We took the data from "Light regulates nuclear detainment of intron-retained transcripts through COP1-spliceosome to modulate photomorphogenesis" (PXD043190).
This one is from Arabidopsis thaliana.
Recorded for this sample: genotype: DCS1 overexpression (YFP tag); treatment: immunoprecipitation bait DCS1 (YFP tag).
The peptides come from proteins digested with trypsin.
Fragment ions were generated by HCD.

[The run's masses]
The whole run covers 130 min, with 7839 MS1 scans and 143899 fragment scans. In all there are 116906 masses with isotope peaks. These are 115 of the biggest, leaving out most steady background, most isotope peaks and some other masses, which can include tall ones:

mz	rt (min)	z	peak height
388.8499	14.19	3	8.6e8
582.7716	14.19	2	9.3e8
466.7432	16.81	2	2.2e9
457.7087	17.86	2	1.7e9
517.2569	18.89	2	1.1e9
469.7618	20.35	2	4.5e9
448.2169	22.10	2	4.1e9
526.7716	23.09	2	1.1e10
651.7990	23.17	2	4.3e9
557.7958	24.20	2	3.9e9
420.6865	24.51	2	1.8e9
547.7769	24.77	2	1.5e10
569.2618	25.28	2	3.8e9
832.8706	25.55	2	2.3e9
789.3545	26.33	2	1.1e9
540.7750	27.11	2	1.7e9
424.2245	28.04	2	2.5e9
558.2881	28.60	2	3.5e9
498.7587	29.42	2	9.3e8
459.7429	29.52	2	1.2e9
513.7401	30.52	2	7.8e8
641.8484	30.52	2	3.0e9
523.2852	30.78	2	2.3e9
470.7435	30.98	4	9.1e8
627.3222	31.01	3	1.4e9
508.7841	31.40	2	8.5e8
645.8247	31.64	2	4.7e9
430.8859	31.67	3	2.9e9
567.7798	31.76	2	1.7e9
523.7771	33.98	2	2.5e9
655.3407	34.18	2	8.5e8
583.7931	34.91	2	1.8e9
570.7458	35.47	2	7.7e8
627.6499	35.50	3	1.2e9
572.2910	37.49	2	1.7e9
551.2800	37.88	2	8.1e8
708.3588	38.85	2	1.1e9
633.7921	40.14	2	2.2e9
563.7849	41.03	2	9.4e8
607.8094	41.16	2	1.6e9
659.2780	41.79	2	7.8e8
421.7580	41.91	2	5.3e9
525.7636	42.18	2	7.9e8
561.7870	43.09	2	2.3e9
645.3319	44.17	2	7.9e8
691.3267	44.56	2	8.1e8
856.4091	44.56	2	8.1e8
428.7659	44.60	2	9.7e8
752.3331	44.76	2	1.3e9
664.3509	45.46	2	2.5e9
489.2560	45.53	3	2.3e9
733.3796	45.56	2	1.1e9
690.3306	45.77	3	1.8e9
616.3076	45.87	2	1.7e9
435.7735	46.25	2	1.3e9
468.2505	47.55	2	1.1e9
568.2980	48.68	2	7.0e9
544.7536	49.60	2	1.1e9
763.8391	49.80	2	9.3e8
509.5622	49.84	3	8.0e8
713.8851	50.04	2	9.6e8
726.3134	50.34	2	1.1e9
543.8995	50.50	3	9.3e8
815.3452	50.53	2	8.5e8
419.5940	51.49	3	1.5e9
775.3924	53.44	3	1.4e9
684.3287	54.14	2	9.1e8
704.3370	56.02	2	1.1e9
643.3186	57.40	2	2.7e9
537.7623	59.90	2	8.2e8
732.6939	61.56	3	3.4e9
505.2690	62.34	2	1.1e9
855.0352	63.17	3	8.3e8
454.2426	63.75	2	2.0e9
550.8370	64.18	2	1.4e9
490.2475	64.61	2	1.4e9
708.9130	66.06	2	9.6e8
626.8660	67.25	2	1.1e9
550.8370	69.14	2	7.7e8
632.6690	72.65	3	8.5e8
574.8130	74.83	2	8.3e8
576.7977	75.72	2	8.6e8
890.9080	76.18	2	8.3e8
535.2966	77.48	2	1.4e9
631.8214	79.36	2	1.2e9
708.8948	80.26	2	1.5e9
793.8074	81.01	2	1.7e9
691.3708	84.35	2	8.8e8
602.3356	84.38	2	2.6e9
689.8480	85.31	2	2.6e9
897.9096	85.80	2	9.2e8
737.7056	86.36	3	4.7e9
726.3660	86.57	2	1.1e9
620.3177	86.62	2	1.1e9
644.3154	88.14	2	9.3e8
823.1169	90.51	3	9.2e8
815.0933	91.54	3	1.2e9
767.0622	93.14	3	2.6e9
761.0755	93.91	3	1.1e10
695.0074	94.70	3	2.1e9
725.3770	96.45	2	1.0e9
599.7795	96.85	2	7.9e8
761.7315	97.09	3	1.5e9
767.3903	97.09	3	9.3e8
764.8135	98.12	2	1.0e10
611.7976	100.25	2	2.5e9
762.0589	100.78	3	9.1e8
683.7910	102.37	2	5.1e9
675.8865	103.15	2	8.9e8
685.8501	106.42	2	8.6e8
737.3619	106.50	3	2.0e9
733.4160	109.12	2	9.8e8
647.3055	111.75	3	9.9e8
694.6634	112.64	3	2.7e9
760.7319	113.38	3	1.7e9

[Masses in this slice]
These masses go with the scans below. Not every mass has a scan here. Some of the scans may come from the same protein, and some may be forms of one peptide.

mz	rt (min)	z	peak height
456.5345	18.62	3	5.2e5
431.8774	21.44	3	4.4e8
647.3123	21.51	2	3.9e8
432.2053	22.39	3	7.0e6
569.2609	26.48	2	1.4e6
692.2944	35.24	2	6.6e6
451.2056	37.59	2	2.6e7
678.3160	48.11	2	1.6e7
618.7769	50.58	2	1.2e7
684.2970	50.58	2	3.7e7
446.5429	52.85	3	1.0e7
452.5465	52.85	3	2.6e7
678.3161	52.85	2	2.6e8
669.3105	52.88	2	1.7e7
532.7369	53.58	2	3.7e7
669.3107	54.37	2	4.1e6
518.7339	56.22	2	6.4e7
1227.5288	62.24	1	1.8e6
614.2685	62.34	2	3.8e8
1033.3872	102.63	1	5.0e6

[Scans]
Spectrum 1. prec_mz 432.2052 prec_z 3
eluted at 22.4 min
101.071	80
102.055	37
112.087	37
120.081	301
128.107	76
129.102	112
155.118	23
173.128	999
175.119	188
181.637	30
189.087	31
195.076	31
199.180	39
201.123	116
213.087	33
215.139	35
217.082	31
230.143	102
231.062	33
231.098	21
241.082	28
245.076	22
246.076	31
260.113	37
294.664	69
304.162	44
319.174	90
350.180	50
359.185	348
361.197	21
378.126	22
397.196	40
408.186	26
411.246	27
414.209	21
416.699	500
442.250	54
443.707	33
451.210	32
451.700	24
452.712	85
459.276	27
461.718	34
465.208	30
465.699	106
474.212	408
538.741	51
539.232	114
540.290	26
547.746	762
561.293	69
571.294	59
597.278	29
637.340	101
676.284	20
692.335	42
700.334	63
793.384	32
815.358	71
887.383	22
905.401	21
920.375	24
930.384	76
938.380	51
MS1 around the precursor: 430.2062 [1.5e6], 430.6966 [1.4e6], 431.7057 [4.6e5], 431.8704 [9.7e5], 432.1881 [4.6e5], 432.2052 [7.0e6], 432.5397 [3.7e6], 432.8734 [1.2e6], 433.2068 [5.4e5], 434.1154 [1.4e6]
Annotated peaks:
* 101.071 = Q immonium
* 102.055 = E immonium
* 112.087 = R-NH3 immonium
* 120.081 = F immonium
* 173.128 = a_2
* 175.119 = y_1
* 201.123 = b_2
* 217.082 = internal-DE-CO
* 230.143 = y_3++
* 231.062 = internal-N[Deamidated]D
* 245.076 = internal-DE
* 294.664 = y_4++
* 350.180 = y_5-H2O++
* 359.185 = y_5++
* 408.186 = y_6-NH3++
* 414.209 = internal-EQR
* 416.699 = y_6++
* 442.250 = y_3-NH3
* 459.276 = y_3
* 465.208 = y_7-H2O++
* 465.699 = y_7-NH3++
* 474.212 = y_7++
* 538.741 = y_8-H2O++
* 539.232 = y_8-NH3++
* 547.746 = y_8++
* 571.294 = y_4-NH3
* 597.278 = y_9++
* 700.334 = y_5-NH3
* 815.358 = y_6-NH3
* 930.384 = y_7-NH3
Peptide: TVFN[Deamidated]DEEQRR [very high, 99%]

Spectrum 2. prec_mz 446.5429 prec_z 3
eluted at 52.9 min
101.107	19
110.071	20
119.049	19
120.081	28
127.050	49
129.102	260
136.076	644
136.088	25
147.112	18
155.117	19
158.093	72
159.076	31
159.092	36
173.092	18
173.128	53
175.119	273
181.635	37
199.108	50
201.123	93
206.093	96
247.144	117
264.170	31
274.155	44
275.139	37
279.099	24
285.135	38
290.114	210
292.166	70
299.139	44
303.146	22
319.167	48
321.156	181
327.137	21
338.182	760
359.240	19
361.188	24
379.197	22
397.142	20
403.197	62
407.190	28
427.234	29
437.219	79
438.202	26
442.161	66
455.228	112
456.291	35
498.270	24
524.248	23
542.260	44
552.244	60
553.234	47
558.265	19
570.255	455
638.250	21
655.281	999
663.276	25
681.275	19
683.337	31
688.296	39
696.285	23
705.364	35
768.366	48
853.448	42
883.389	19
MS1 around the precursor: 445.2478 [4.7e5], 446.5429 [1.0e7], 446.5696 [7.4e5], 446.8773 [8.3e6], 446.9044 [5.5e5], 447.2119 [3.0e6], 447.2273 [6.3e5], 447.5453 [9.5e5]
Annotated peaks:
* 101.107 = a_1
* 136.076 = Y immonium
* 158.093 = y_1-NH3
* 175.119 = y_1
* 264.170 = a_2
* 274.155 = b_2-H2O
* 275.139 = b_2-NH3
* 279.099 = internal-YD
* 292.166 = b_2
* 321.156 = y_2-NH3
* 338.182 = y_2
* 427.234 = a_3
* 437.219 = b_3-H2O
* 438.202 = b_3-NH3
* 442.161 = internal-YYD
* 455.228 = b_3
* 542.260 = a_4
* 552.244 = b_4-H2O
* 553.234 = b_4-NH3
* 558.265 = y_4
* 570.255 = b_4
* 638.250 = y_5-NH3
* 655.281 = y_5
* 683.337 = b_5
* 768.366 = y_6
* 883.389 = y_7
Peptide: KYYDID[Dehydrated]GYYR [high, 90%]

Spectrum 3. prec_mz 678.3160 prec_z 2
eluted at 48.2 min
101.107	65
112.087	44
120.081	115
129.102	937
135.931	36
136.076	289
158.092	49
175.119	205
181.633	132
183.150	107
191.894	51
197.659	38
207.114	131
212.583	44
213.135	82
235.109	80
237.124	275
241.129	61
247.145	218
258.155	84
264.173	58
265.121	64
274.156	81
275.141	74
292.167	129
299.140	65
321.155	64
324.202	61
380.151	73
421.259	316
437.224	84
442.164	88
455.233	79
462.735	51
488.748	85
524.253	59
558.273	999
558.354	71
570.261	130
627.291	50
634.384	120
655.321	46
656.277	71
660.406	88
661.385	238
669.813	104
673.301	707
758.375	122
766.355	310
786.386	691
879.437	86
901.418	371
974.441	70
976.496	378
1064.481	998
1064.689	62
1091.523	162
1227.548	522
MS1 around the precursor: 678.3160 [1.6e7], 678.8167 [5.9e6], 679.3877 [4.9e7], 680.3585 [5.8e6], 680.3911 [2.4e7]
Relative to scan 2, the neutral mass is about 18.01 Da heavier. Shared peaks include that scan's b_2, b_3, b_4, y_1 and y_4. Shifted by that mass: scan 2's y_5 to 673.301, y_6 to 786.386, y_7 to 901.418.
Annotated peaks:
* 101.107 = a_1
* 112.087 = R-NH3 immonium
* 136.076 = Y immonium
* 158.092 = y_1-NH3
* 175.119 = y_1
* 264.173 = a_2
* 274.156 = b_2-H2O
* 275.141 = b_2-NH3
* 292.167 = b_2
* 437.224 = b_3-H2O
* 442.164 = internal-YYD
* 455.233 = b_3
* 558.273 = y_4
* 570.261 = b_4
* 656.277 = y_5-NH3
* 669.813 = p-NH3++
* 673.301 = y_5
* 786.386 = y_6
* 901.418 = y_7
* 1064.481 = y_8
* 1227.548 = y_9
Peptide: KYYDIDGYYR [very high, 99%]

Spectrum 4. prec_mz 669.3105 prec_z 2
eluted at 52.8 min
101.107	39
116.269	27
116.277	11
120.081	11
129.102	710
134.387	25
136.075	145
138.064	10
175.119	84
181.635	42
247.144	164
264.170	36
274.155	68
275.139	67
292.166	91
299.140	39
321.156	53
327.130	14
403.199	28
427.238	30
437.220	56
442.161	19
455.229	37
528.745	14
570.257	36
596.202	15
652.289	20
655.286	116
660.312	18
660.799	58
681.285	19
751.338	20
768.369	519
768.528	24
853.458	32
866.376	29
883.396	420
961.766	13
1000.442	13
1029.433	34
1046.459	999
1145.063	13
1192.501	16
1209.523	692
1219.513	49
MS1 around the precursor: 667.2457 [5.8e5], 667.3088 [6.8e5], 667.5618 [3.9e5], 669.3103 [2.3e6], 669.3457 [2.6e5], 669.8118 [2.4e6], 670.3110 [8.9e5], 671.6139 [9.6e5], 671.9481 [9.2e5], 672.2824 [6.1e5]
The same neutral mass as scan 2, in a different charge state and at about the same time. Shared peaks include scan 2's b_2, b_3, b_4, y_1, y_5, y_6 and y_7.
Annotated peaks:
* 101.107 = a_1
* 136.075 = Y immonium
* 175.119 = y_1
* 264.170 = a_2
* 274.155 = b_2-H2O
* 275.139 = b_2-NH3
* 292.166 = b_2
* 321.156 = y_2-NH3
* 427.238 = a_3
* 437.220 = b_3-H2O
* 442.161 = internal-YYD
* 455.229 = b_3
* 570.257 = b_4
* 655.286 = y_5
* 660.312 = p-H2O++
* 660.799 = p-NH3++
* 751.338 = y_6-NH3
* 768.369 = y_6
* 866.376 = y_7-NH3
* 883.396 = y_7
* 1000.442 = b_8
* 1029.433 = y_8-NH3
* 1046.459 = y_8
* 1192.501 = y_9-NH3
* 1209.523 = y_9
Peptide: KYYDID[Dehydrated]GYYR [high, 85%]

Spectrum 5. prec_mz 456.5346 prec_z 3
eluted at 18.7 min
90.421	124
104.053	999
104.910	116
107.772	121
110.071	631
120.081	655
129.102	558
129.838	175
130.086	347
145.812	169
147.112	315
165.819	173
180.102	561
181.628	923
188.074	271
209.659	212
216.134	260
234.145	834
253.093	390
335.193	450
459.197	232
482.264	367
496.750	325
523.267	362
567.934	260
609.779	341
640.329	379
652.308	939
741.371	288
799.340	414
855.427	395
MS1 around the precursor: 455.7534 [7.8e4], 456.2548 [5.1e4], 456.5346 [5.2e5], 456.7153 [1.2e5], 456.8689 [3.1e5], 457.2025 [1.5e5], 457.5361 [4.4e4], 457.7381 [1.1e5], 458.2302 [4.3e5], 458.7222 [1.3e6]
Annotated peaks:
* 104.053 = M immonium
* 110.071 = H immonium
* 120.081 = F immonium
* 129.102 = y_1-H2O
* 130.086 = y_1-NH3
* 147.112 = y_1
* 216.134 = y_2-H2O
* 234.145 = y_2
* 253.093 = internal-DH
* 335.193 = y_3
* 482.264 = y_4
* 496.750 = y_9++
* 609.779 = y_11-H2O++
* 640.329 = y_6
* 741.371 = y_7
* 855.427 = y_8
Peptide: MEDHNTGTFTSK [very high, 99%]

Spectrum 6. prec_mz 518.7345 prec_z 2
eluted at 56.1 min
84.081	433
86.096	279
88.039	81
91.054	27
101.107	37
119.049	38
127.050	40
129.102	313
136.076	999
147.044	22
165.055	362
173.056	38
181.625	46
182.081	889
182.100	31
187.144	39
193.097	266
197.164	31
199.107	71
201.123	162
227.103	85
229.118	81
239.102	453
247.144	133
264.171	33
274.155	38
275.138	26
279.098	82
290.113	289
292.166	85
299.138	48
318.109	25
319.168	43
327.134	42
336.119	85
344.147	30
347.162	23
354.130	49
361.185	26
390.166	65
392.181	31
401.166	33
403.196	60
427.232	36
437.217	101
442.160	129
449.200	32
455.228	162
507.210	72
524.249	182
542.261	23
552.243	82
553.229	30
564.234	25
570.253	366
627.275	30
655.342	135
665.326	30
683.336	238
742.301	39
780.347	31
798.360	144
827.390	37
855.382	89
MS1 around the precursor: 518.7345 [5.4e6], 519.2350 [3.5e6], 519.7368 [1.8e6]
Against scan 3, the neutral mass is about 319.16 Da lighter. Shared peaks include scan 3's b_2, b_3 and b_4. Moved by the same mass: scan 3's y_4 to 239.102 (y_2 here), y_5 to 354.130 (y_3 here).
Annotated peaks:
* 84.081 = K-NH3 immonium
* 86.096 = L/I immonium
* 88.039 = D immonium
* 101.107 = a_1
* 136.076 = Y immonium
* 173.056 = internal-DG
* 182.081 = y_1
* 201.123 = internal-DI-CO
* 229.118 = internal-DI
* 239.102 = y_2
* 264.171 = a_2
* 274.155 = b_2-H2O
* 275.138 = b_2-NH3
* 279.098 = internal-YD
* 292.166 = b_2
* 299.138 = internal-YY-CO
* 327.134 = internal-YY
* 336.119 = y_3-H2O
* 344.147 = internal-DID
* 354.130 = y_3
* 392.181 = internal-YDI
* 401.166 = internal-DIDG
* 427.232 = a_3
* 437.217 = b_3-H2O
* 442.160 = internal-YYD
* 449.200 = y_4-H2O
* 455.228 = b_3
* 507.210 = internal-YDID
* 542.261 = a_4
* 552.243 = b_4-H2O
* 553.229 = b_4-NH3
* 564.234 = y_5-H2O
* 570.253 = b_4
* 655.342 = a_5
* 665.326 = b_5-H2O
* 683.336 = b_5
* 780.347 = b_6-H2O
* 798.360 = b_6
* 827.390 = a_7
* 855.382 = b_7
Peptide: KYYDIDGY [very high, 99%]

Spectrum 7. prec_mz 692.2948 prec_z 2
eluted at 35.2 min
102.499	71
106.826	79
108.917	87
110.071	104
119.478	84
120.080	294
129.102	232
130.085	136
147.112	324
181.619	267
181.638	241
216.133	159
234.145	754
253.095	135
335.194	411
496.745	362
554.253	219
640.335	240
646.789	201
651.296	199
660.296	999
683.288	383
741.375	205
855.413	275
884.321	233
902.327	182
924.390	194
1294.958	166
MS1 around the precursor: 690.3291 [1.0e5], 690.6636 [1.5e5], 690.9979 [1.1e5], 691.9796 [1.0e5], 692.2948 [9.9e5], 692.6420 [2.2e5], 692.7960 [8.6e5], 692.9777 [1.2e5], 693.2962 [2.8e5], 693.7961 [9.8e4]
Relative to scan 5, this peptide measures about 15.99 Da heavier. Shared peaks include scan 5's y_1, y_2, y_3, y_6, y_7, y_8 and y_9++.
Annotated peaks:
* 110.071 = H immonium
* 120.080 = F immonium
* 129.102 = y_1-H2O
* 130.085 = y_1-NH3
* 147.112 = y_1
* 216.133 = y_2-H2O
* 234.145 = y_2
* 335.194 = y_3
* 496.745 = y_9++
* 554.253 = y_10++
* 640.335 = y_6
* 660.296 = p-CH4SO++
* 683.288 = p-H2O++
* 741.375 = y_7
* 855.413 = y_8
* 884.321 = b_8-H2O
* 902.327 = b_8
Peptide: M[Oxidation]EDHNTGTFTSK [very high, 99%]

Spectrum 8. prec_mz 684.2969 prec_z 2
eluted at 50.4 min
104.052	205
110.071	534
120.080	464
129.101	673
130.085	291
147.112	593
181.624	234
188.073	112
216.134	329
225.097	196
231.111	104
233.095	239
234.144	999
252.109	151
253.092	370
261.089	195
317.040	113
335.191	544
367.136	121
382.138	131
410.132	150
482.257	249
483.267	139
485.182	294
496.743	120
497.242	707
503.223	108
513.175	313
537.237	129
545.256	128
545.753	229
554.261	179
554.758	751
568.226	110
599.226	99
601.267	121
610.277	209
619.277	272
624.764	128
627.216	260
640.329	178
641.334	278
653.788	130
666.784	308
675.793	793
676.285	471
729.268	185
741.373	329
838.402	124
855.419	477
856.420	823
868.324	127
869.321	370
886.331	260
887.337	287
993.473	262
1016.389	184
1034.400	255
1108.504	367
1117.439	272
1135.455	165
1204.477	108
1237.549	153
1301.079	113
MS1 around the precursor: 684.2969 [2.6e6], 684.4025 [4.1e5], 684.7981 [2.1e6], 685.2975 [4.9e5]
Same neutral mass as scan 5, at another charge, but 32 min later. The peaks in common include that scan's y_1, y_2, y_3, y_4, y_6, y_7, y_8 and y_9++.
Annotated peaks:
* 104.052 = M immonium
* 110.071 = H immonium
* 120.080 = F immonium
* 129.101 = y_1-H2O
* 130.085 = y_1-NH3
* 147.112 = y_1
* 216.134 = y_2-H2O
* 225.097 = internal-DH-CO
* 233.095 = a_2
* 234.144 = y_2
* 252.109 = internal-HN
* 253.092 = internal-DH
* 261.089 = b_2
* 335.191 = y_3
* 367.136 = internal-DHN
* 482.257 = y_4
* 485.182 = a_4
* 496.743 = y_9++
* 513.175 = b_4
* 545.256 = y_10-H2O++
* 554.261 = y_10++
* 599.226 = a_5
* 627.216 = b_5
* 640.329 = y_6
* 741.373 = y_7
* 838.402 = y_8-NH3
* 855.419 = y_8
* 868.324 = b_8-H2O
* 886.331 = b_8
* 887.337 = b_8 M+1
Peptide: MEDHNTGTFTSK [very high, 99%]

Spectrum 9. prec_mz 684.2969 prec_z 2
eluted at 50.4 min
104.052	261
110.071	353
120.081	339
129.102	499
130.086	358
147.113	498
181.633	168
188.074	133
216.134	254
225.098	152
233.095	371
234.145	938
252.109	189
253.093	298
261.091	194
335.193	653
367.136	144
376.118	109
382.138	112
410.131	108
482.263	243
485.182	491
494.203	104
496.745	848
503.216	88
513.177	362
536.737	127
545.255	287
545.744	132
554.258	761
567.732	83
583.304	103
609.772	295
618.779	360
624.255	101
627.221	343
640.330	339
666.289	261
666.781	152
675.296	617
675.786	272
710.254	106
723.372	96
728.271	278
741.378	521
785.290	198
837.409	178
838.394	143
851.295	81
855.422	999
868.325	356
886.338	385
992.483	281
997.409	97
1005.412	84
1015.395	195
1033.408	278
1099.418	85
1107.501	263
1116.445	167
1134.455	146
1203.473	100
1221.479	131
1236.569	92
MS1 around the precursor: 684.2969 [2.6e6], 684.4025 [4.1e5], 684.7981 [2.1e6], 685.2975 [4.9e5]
Same precursor as scan 8 and at about the same time. The peaks in common include that scan's y_2, y_3, y_4, y_6, y_7, y_8, y_9++ and y_10++.
Annotated peaks:
* 104.052 = M immonium
* 110.071 = H immonium
* 120.081 = F immonium
* 129.102 = y_1-H2O
* 130.086 = y_1-NH3
* 147.113 = y_1
* 216.134 = y_2-H2O
* 225.098 = internal-DH-CO
* 233.095 = a_2
* 234.145 = y_2
* 252.109 = internal-HN
* 253.093 = internal-DH
* 261.091 = b_2
* 335.193 = y_3
* 367.136 = internal-DHN
* 376.118 = b_3
* 382.138 = internal-EDH
* 482.263 = y_4
* 485.182 = a_4
* 496.745 = y_9++
* 513.177 = b_4
* 545.255 = y_10-H2O++
* 545.744 = y_10-NH3++
* 554.258 = y_10++
* 567.732 = b_10++
* 583.304 = y_5
* 609.772 = y_11-H2O++
* 618.779 = y_11++
* 627.221 = b_5
* 640.330 = y_6
* 675.296 = p-H2O++
* 675.786 = p-NH3++
* 710.254 = b_6-H2O
* 723.372 = y_7-H2O
* 728.271 = b_6
* 741.378 = y_7
* 785.290 = b_7
* 837.409 = y_8-H2O
* 838.394 = y_8-NH3
* 855.422 = y_8
* 868.325 = b_8-H2O
* 886.338 = b_8
* 992.483 = y_9
* 1005.412 = a_9
* 1015.395 = b_9-H2O
* 1033.408 = b_9
* 1107.501 = y_10
* 1116.445 = b_10-H2O
* 1134.455 = b_10
* 1203.473 = b_11-H2O
* 1221.479 = b_11
Peptide: MEDHNTGTFTSK [very high, 99%]

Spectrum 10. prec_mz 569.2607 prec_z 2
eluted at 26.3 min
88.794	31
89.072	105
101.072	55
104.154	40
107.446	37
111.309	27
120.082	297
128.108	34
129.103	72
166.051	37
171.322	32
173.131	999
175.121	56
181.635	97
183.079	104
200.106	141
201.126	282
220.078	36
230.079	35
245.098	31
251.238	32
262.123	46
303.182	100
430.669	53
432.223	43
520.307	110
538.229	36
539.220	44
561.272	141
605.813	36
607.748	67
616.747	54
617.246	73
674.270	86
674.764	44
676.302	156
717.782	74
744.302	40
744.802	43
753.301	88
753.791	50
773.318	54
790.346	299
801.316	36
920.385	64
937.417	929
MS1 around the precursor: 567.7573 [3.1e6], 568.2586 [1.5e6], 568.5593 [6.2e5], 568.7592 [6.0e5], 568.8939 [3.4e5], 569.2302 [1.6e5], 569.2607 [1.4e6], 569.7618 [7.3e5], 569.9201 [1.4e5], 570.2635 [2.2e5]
Annotated peaks:
* 101.072 = Q immonium
* 120.082 = F immonium
* 173.131 = a_2
* 175.121 = y_1
* 201.126 = b_2
* 230.079 = internal-ND
* 262.123 = internal-FN
* 303.182 = y_2
* 432.223 = y_3
* 561.272 = y_4
* 676.302 = y_5
* 773.318 = y_6-NH3
* 790.346 = y_6
* 920.385 = y_7-NH3
* 937.417 = y_7
Peptide: TVFNDEEQR [very high, 99%]

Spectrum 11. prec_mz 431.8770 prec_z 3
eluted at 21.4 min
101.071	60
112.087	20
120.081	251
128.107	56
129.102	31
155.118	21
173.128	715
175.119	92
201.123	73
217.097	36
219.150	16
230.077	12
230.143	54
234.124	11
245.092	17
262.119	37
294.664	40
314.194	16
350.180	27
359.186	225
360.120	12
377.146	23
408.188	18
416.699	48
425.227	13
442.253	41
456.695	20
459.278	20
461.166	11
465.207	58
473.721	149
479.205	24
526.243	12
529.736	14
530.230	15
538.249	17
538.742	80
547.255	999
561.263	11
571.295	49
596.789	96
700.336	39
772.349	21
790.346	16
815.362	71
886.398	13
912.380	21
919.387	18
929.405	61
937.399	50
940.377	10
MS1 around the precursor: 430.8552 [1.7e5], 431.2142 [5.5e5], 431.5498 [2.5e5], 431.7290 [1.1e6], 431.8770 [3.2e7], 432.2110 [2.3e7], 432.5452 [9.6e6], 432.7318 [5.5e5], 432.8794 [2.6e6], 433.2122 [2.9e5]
Against scan 1, the neutral mass is about 0.98 Da lighter. The peaks in common include that scan's b_2, y_1, y_3, y_3++, y_4++, y_5++ and y_6++. Moved by the same mass, divided by the ion's charge: scan 1's y_7++ to 473.721, y_8++ to 547.255, y_9++ to 596.789.
Annotated peaks:
* 101.071 = Q immonium
* 112.087 = R-NH3 immonium
* 120.081 = F immonium
* 173.128 = a_2
* 175.119 = y_1
* 201.123 = b_2
* 230.077 = internal-ND
* 230.143 = y_3++
* 234.124 = internal-FN-CO
* 262.119 = internal-FN
* 294.664 = y_4++
* 314.194 = y_2-NH3
* 350.180 = y_5-H2O++
* 359.186 = y_5++
* 377.146 = internal-FND
* 408.188 = y_6-NH3++
* 416.699 = y_6++
* 442.253 = y_3-NH3
* 459.278 = y_3
* 465.207 = y_7-NH3++
* 473.721 = y_7++
* 538.249 = y_8-H2O++
* 538.742 = y_8-NH3++
* 547.255 = y_8++
* 571.295 = y_4-NH3
* 596.789 = y_9++
* 700.336 = y_5-NH3
* 815.362 = y_6-NH3
* 929.405 = y_7-NH3
Peptide: TVFNDEEQRR [very high, 99%]

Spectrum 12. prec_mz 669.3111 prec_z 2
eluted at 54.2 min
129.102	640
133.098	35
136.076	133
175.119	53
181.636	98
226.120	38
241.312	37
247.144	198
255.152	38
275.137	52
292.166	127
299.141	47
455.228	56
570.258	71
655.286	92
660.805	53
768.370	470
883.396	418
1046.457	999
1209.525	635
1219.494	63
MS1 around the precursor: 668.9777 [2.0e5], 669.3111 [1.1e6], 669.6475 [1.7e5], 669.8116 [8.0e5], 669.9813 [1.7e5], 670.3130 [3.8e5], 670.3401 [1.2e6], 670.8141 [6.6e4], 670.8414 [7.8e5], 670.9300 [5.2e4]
The same neutral mass as scan 2, in a different charge state. Shared peaks include that scan's b_2, b_3, b_4, y_1, y_5, y_6 and y_7.
Annotated peaks:
* 136.076 = Y immonium
* 175.119 = y_1
* 275.137 = b_2-NH3
* 292.166 = b_2
* 455.228 = b_3
* 570.258 = b_4
* 655.286 = y_5
* 660.805 = p-NH3++
* 768.370 = y_6
* 883.396 = y_7
* 1046.457 = y_8
* 1209.525 = y_9
Peptide: KYYDID[Dehydrated]GYYR [high, 85%]

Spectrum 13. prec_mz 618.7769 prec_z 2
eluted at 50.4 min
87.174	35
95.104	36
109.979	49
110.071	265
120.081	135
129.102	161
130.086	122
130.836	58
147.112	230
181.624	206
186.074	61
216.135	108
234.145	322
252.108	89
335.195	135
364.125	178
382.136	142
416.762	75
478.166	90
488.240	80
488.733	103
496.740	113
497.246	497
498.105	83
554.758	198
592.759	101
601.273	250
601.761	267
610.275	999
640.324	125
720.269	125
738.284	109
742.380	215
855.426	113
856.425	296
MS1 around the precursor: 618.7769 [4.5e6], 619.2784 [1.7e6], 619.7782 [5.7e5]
Against scan 8, this peptide measures about 131.04 Da lighter. The two peak together, so the shorter may have broken off the longer in the ion source. Shared peaks include that scan's y_1, y_2, y_3, y_6, y_8 and y_9++. Moved by the same mass: scan 8's b_4 to 382.136 (b_3 here).
Annotated peaks:
* 110.071 = H immonium
* 120.081 = F immonium
* 129.102 = y_1-H2O
* 130.086 = y_1-NH3
* 147.112 = y_1
* 216.135 = y_2-H2O
* 234.145 = y_2
* 252.108 = internal-HN
* 335.195 = y_3
* 364.125 = b_3-H2O
* 382.136 = b_3
* 478.166 = b_4-H2O
* 496.740 = y_9++
* 610.275 = p-NH3++
* 640.324 = y_6
* 738.284 = b_7-NH3
* 855.426 = y_8
Peptide: EDHNTGTFTSK [very high, 99%]

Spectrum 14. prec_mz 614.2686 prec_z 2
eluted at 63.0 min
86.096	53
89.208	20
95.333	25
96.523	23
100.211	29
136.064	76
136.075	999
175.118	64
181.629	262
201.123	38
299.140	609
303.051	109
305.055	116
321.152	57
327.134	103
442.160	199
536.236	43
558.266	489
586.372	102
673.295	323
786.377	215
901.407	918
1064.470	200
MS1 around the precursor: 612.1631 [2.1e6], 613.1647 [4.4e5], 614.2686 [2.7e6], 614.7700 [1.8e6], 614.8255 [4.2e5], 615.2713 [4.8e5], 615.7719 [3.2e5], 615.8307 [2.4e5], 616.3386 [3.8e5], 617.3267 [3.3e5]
Relative to scan 3, the neutral mass is about 128.09 Da lighter. The peaks in common include scan 3's y_1, y_4, y_5, y_6, y_7 and y_8. Shifted by that mass: that scan's b_3 to 327.134 (b_2 here), b_4 to 442.160 (b_3 here).
Annotated peaks:
* 86.096 = L/I immonium
* 136.075 = Y immonium
* 175.118 = y_1
* 299.140 = a_2
* 321.152 = y_2-NH3
* 327.134 = b_2
* 442.160 = b_3
* 558.266 = y_4
* 673.295 = y_5
* 786.377 = y_6
* 901.407 = y_7
* 1064.470 = y_8
Peptide: YYDIDGYYR [very high, 99%]

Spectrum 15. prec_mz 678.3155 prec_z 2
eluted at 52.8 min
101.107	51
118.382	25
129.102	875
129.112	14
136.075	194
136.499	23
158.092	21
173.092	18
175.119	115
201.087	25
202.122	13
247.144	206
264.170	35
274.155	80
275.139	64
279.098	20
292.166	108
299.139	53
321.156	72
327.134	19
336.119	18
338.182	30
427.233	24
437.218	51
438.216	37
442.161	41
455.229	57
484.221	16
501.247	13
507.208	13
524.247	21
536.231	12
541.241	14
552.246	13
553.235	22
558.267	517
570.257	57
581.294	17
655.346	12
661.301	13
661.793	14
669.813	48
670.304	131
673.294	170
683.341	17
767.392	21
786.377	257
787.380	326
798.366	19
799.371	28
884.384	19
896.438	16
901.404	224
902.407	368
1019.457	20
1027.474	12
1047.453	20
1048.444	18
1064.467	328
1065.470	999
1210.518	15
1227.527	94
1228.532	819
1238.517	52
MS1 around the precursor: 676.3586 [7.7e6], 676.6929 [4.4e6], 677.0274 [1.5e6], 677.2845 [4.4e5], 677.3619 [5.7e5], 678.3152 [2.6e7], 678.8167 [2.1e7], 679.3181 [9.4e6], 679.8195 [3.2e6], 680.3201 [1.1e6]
The same precursor as scan 3, but 5 min later. The peaks in common include scan 3's b_4, y_1, y_4, y_5, y_6, y_7, y_8 and y_9.
Annotated peaks:
* 101.107 = a_1
* 129.112 = R immonium
* 136.075 = Y immonium
* 158.092 = y_1-NH3
* 175.119 = y_1
* 264.170 = a_2
* 274.155 = b_2-H2O
* 275.139 = b_2-NH3
* 292.166 = b_2
* 321.156 = y_2-NH3
* 336.119 = internal-DGY
* 338.182 = y_2
* 427.233 = a_3
* 437.218 = b_3-H2O
* 442.161 = internal-YYD
* 455.229 = b_3
* 484.221 = y_3-NH3
* 501.247 = y_3
* 507.208 = internal-YDID
* 541.241 = y_4-NH3
* 552.246 = b_4-H2O
* 558.267 = y_4
* 570.257 = b_4
* 655.346 = a_5
* 673.294 = y_5
* 683.341 = b_5
* 786.377 = y_6
* 798.366 = b_6
* 884.384 = y_7-NH3
* 901.404 = y_7
* 1064.467 = y_8
* 1227.527 = y_9
Peptide: KYYDIDGYYR [very high, 99%]

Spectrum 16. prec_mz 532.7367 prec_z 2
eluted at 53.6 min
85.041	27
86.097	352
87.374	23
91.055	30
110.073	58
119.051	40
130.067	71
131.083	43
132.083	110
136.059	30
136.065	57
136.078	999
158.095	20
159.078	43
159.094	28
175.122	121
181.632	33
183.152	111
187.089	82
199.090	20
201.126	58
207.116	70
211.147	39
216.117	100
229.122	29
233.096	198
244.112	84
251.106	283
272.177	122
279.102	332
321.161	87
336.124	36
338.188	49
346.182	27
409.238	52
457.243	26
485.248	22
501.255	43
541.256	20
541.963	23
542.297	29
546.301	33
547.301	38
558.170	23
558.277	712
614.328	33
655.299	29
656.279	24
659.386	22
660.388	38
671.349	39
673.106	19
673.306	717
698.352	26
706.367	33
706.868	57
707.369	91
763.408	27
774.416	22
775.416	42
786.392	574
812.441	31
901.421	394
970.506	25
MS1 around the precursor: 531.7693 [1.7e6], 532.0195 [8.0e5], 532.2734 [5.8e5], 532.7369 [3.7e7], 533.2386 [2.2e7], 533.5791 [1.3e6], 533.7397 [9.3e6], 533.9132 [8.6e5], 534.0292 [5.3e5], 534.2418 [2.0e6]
Relative to scan 14, this peptide measures about 163.06 Da lighter. The peaks in common include that scan's y_1, y_4, y_5, y_6 and y_7. Shifted by that mass: that scan's b_3 to 279.102 (b_2 here).
Annotated peaks:
* 86.097 = L/I immonium
* 136.078 = Y immonium
* 158.095 = y_1-NH3
* 175.122 = y_1
* 201.126 = internal-DI-CO
* 229.122 = internal-DI
* 251.106 = a_2
* 279.102 = b_2
* 321.161 = y_2-NH3
* 336.124 = internal-DGY
* 338.188 = y_2
* 501.255 = y_3
* 541.256 = y_4-NH3
* 558.277 = y_4
* 655.299 = y_5-H2O
* 656.279 = y_5-NH3
* 673.306 = y_5
* 786.392 = y_6
* 901.421 = y_7
Peptide: YDIDGYYR [very high, 99%]

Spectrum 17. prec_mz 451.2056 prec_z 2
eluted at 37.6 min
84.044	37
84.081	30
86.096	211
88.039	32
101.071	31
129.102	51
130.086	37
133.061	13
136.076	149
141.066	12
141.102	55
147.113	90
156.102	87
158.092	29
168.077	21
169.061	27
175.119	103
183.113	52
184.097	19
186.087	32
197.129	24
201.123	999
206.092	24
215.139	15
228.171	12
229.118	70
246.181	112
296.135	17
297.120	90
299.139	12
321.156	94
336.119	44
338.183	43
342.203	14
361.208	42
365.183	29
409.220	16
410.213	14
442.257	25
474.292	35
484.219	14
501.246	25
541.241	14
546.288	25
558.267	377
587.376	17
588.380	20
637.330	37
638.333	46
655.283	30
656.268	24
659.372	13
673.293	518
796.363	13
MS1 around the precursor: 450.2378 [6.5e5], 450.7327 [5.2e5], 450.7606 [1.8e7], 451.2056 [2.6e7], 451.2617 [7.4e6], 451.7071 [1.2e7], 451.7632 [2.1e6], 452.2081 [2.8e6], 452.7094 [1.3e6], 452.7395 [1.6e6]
Relative to scan 16, the neutral mass is about 163.06 Da lighter. Recurring here: scan 16's y_1, y_2, y_3, y_4 and y_5.
Annotated peaks:
* 86.096 = L/I immonium
* 88.039 = a_1
* 136.076 = Y immonium
* 158.092 = y_1-NH3
* 175.119 = y_1
* 201.123 = a_2
* 229.118 = b_2
* 321.156 = y_2-NH3
* 336.119 = internal-DGY
* 338.183 = y_2
* 484.219 = y_3-NH3
* 501.246 = y_3
* 541.241 = y_4-NH3
* 558.267 = y_4
* 655.283 = y_5-H2O
* 656.268 = y_5-NH3
* 673.293 = y_5
Peptide: DIDGYYR [very high, 99%]

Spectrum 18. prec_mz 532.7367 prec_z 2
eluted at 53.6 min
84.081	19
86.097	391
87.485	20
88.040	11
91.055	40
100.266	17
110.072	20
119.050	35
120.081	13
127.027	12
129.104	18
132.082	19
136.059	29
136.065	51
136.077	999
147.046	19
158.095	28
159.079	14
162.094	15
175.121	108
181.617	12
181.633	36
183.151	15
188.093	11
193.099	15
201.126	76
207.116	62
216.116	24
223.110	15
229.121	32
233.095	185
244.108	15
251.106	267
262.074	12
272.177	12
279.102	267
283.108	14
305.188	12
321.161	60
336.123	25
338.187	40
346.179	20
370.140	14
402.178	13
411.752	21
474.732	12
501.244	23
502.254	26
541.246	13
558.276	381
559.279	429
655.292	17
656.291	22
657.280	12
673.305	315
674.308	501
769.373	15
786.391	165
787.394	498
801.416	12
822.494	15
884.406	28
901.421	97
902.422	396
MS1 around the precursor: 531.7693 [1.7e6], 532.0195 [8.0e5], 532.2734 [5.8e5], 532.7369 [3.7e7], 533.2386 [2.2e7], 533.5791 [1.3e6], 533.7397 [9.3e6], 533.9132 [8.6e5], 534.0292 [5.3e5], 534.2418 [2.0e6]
Same precursor as scan 16 and at about the same time. Shared peaks include scan 16's b_2, y_1, y_2, y_4, y_5, y_6 and y_7.
Annotated peaks:
* 86.097 = L/I immonium
* 88.040 = D immonium
* 136.077 = Y immonium
* 158.095 = y_1-NH3
* 175.121 = y_1
* 201.126 = internal-DI-CO
* 229.121 = internal-DI
* 251.106 = a_2
* 279.102 = b_2
* 321.161 = y_2-NH3
* 336.123 = internal-DGY
* 338.187 = y_2
* 541.246 = y_4-NH3
* 558.276 = y_4
* 655.292 = y_5-H2O
* 673.305 = y_5
* 786.391 = y_6
* 901.421 = y_7
Peptide: YDIDGYYR [very high, 99%]

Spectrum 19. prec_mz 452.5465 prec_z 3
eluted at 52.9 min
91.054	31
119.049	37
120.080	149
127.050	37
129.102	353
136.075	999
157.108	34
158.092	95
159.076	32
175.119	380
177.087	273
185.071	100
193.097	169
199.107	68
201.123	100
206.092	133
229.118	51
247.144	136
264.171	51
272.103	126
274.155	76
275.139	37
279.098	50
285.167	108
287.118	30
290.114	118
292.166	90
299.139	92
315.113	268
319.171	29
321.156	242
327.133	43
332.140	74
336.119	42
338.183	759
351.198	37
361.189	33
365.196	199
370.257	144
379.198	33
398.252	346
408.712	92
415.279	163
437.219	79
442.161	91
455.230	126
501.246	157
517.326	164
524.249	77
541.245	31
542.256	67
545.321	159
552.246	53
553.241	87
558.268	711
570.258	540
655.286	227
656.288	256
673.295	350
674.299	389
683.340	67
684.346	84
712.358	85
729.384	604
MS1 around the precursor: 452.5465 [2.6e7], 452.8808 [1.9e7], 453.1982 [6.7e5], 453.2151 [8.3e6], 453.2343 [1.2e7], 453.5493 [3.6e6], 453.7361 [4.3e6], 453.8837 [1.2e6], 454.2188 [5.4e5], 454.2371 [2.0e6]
The same neutral mass as scan 3, at another charge, but 5 min later. Shared peaks include that scan's b_2, b_3, b_4, y_1, y_4 and y_5.
Annotated peaks:
* 136.075 = Y immonium
* 157.108 = y_1-H2O
* 158.092 = y_1-NH3
* 175.119 = y_1
* 201.123 = internal-DI-CO
* 229.118 = internal-DI
* 264.171 = a_2
* 274.155 = b_2-H2O
* 275.139 = b_2-NH3
* 279.098 = internal-YD
* 292.166 = b_2
* 299.139 = internal-YY-CO
* 321.156 = y_2-NH3
* 327.133 = internal-YY
* 336.119 = internal-DGY
* 338.183 = y_2
* 437.219 = b_3-H2O
* 442.161 = internal-YYD
* 455.230 = b_3
* 501.246 = y_3
* 541.245 = y_4-NH3
* 552.246 = b_4-H2O
* 558.268 = y_4
* 570.258 = b_4
* 655.286 = y_5-H2O
* 673.295 = y_5
* 683.340 = b_5
Peptide: KYYDIDGYYR [very high, 99%]

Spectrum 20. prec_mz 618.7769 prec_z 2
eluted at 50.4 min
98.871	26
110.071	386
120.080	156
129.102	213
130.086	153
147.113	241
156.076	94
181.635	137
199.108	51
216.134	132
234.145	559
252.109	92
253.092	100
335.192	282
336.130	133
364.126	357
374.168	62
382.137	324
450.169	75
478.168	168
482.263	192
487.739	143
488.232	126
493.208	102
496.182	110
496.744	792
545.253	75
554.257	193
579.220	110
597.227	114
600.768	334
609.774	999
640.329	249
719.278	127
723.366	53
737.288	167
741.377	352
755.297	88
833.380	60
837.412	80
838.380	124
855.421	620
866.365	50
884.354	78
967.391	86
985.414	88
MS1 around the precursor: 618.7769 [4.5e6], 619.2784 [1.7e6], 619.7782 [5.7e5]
Same precursor as scan 13 and at about the same time. Shared peaks include scan 13's b_3, y_1, y_2, y_3, y_6, y_8 and y_9++.
Annotated peaks:
* 110.071 = H immonium
* 120.080 = F immonium
* 129.102 = y_1-H2O
* 130.086 = y_1-NH3
* 147.113 = y_1
* 216.134 = y_2-H2O
* 234.145 = y_2
* 252.109 = internal-HN
* 253.092 = internal-DH
* 335.192 = y_3
* 364.126 = b_3-H2O
* 374.168 = internal-NTGT
* 382.137 = b_3
* 478.168 = b_4-H2O
* 482.263 = y_4
* 487.739 = y_9-H2O++
* 488.232 = y_9-NH3++
* 493.208 = b_9-H2O++
* 496.182 = b_4
* 496.744 = y_9++
* 545.253 = y_10-H2O++
* 554.257 = y_10++
* 579.220 = b_5-H2O
* 597.227 = b_5
* 609.774 = p-H2O++
* 640.329 = y_6
* 723.366 = y_7-H2O
* 737.288 = b_7-H2O
* 741.377 = y_7
* 755.297 = b_7
* 837.412 = y_8-H2O
* 855.421 = y_8
* 884.354 = b_8-H2O
Peptide: EDHNTGTFTSK [very high, 99%]

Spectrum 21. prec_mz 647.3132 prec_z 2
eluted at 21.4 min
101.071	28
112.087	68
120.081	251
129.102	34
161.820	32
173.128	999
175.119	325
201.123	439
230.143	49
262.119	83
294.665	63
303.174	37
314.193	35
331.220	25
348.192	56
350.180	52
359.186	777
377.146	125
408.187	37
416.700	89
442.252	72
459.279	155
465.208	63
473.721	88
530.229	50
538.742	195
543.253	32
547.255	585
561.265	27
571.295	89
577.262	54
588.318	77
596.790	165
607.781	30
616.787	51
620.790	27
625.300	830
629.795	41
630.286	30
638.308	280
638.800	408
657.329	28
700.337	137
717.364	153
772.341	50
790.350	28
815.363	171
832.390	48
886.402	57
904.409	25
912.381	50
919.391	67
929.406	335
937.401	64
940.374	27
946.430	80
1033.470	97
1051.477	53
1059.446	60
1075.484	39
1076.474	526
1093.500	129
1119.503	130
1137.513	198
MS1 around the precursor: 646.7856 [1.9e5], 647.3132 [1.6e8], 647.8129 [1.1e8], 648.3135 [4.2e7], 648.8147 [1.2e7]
The same neutral mass as scan 11, at another charge and at about the same time. Recurring here: that scan's b_2, y_1, y_3, y_5++, y_6++, y_7++, y_8++ and y_9++.
Annotated peaks:
* 101.071 = Q immonium
* 112.087 = R-NH3 immonium
* 120.081 = F immonium
* 173.128 = a_2
* 175.119 = y_1
* 201.123 = b_2
* 262.119 = internal-FN
* 314.193 = y_2-NH3
* 331.220 = y_2
* 348.192 = b_3
* 350.180 = y_5-H2O++
* 359.186 = y_5++
* 377.146 = internal-FND
* 408.187 = y_6-NH3++
* 416.700 = y_6++
* 442.252 = y_3-NH3
* 459.279 = y_3
* 465.208 = y_7-NH3++
* 473.721 = y_7++
* 538.742 = y_8-NH3++
* 543.253 = internal-EEQR
* 547.255 = y_8++
* 571.295 = y_4-NH3
* 577.262 = b_5
* 588.318 = y_4
* 596.790 = y_9++
* 638.308 = p-H2O++
* 638.800 = p-NH3++
* 700.337 = y_5-NH3
* 717.364 = y_5
* 815.363 = y_6-NH3
* 832.390 = y_6
* 929.406 = y_7-NH3
* 946.430 = y_7
* 1075.484 = y_8-H2O
* 1076.474 = y_8-NH3
* 1093.500 = y_8
* 1119.503 = b_9
Peptide: TVFNDEEQRR [very high, 99%]

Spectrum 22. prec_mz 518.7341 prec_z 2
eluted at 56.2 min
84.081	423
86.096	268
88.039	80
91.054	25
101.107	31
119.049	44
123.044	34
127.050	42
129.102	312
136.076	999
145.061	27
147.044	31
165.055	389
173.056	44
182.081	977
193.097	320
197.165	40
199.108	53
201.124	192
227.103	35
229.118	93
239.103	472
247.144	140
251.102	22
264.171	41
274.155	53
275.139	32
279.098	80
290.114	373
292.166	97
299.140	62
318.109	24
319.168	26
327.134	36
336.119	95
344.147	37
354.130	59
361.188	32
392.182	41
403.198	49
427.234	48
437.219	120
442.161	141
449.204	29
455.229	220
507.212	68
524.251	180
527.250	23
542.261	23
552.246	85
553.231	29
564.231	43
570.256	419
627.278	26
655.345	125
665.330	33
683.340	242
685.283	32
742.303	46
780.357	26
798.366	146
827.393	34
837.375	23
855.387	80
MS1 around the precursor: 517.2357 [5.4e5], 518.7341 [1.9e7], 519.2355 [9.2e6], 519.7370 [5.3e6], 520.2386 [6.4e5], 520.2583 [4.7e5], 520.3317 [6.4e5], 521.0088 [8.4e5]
The same precursor as scan 6 and at about the same time. Recurring here: scan 6's b_3, b_4, b_5, b_6, b_7, y_1, y_2 and y_3.
Annotated peaks:
* 84.081 = K-NH3 immonium
* 86.096 = L/I immonium
* 88.039 = D immonium
* 101.107 = a_1
* 136.076 = Y immonium
* 145.061 = internal-DG-CO
* 173.056 = internal-DG
* 182.081 = y_1
* 201.124 = internal-DI-CO
* 229.118 = internal-DI
* 239.103 = y_2
* 251.102 = internal-YD-CO
* 264.171 = a_2
* 274.155 = b_2-H2O
* 275.139 = b_2-NH3
* 279.098 = internal-YD
* 292.166 = b_2
* 299.140 = internal-YY-CO
* 327.134 = internal-YY
* 336.119 = y_3-H2O
* 344.147 = internal-DID
* 354.130 = y_3
* 392.182 = internal-YDI
* 427.234 = a_3
* 437.219 = b_3-H2O
* 442.161 = internal-YYD
* 449.204 = y_4-H2O
* 455.229 = b_3
* 507.212 = internal-YDID
* 542.261 = a_4
* 552.246 = b_4-H2O
* 553.231 = b_4-NH3
* 564.231 = y_5-H2O
* 570.256 = b_4
* 655.345 = a_5
* 665.330 = b_5-H2O
* 683.340 = b_5
* 780.357 = b_6-H2O
* 798.366 = b_6
* 827.393 = a_7
* 837.375 = b_7-H2O
* 855.387 = b_7
Peptide: KYYDIDGY [very high, 99%]

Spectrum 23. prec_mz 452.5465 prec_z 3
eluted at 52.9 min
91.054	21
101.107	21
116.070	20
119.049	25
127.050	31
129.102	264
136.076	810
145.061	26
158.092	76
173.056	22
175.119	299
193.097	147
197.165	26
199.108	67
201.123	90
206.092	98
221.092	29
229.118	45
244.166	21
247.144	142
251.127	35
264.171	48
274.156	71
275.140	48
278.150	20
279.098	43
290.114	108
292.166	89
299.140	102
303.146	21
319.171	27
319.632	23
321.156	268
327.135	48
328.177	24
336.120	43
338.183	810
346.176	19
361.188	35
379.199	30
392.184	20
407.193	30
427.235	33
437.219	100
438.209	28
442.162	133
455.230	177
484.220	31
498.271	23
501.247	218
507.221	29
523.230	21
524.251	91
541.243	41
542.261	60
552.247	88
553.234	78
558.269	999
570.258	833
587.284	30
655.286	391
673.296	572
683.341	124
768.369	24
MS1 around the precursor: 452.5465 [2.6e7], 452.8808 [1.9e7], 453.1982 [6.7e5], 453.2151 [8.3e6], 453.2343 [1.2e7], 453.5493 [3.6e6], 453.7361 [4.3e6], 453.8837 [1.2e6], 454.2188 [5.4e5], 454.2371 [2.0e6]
Same precursor as scan 19 and at about the same time. The peaks in common include scan 19's b_3, b_4, b_5, y_1, y_2, y_3, y_4 and y_5.
Annotated peaks:
* 101.107 = a_1
* 136.076 = Y immonium
* 145.061 = internal-DG-CO
* 158.092 = y_1-NH3
* 173.056 = internal-DG
* 175.119 = y_1
* 193.097 = internal-GY-CO
* 201.123 = internal-DI-CO
* 221.092 = internal-GY
* 229.118 = internal-DI
* 251.127 = y_3++
* 264.171 = a_2
* 274.156 = b_2-H2O
* 275.140 = b_2-NH3
* 279.098 = internal-YD
* 292.166 = b_2
* 299.140 = internal-YY-CO
* 321.156 = y_2-NH3
* 327.135 = internal-YY
* 336.120 = internal-DGY
* 338.183 = y_2
* 392.184 = internal-YDI
* 427.235 = a_3
* 437.219 = b_3-H2O
* 442.162 = internal-YYD
* 455.230 = b_3
* 484.220 = y_3-NH3
* 501.247 = y_3
* 541.243 = y_4-NH3
* 542.261 = a_4
* 552.247 = b_4-H2O
* 553.234 = b_4-NH3
* 558.269 = y_4
* 570.258 = b_4
* 655.286 = y_5-H2O
* 673.296 = y_5
* 683.341 = b_5
* 768.369 = y_6-H2O
Peptide: KYYDIDGYYR [very high, 99%]

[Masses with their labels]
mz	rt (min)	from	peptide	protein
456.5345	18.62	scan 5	MEDHNTGTFTSK	MGN6.19
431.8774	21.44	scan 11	TVFNDEEQRR	MGN6.19
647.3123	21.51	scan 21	TVFNDEEQRR	MGN6.19
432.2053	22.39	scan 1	TVFN[Deamidated]DEEQRR	MGN6.19
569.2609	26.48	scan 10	TVFNDEEQR	MGN6.19
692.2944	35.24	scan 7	M[Oxidation]EDHNTGTFTSK	MGN6.19
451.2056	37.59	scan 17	DIDGYYR	MGN6.19
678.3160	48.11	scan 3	KYYDIDGYYR	MGN6.19
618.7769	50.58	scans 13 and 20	EDHNTGTFTSK	MGN6.19
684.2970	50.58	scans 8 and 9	MEDHNTGTFTSK	MGN6.19
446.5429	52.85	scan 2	KYYDID[Dehydrated]GYYR	MGN6.19
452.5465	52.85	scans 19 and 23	KYYDIDGYYR	MGN6.19
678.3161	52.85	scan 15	KYYDIDGYYR	MGN6.19
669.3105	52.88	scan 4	KYYDID[Dehydrated]GYYR	MGN6.19
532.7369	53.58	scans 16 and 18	YDIDGYYR	MGN6.19
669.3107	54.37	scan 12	KYYDID[Dehydrated]GYYR	MGN6.19
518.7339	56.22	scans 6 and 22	KYYDIDGY	MGN6.19
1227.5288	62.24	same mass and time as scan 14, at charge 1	YYDIDGYYR	MGN6.19
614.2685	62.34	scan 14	YYDIDGYYR	MGN6.19
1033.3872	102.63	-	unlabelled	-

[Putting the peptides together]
- Scans 1, 2, 3, 4, 5, 6, 7, 8, 9, 10, 11, 12, 13, 14, 15, 16, 17, 18, 19, 20, 21, 22 and 23: 9 peptides of Nucleic acid-binding protein (MGN6.19, F4JXC2). These scans cover residues 236-257 and 277-286 of its 351 residues.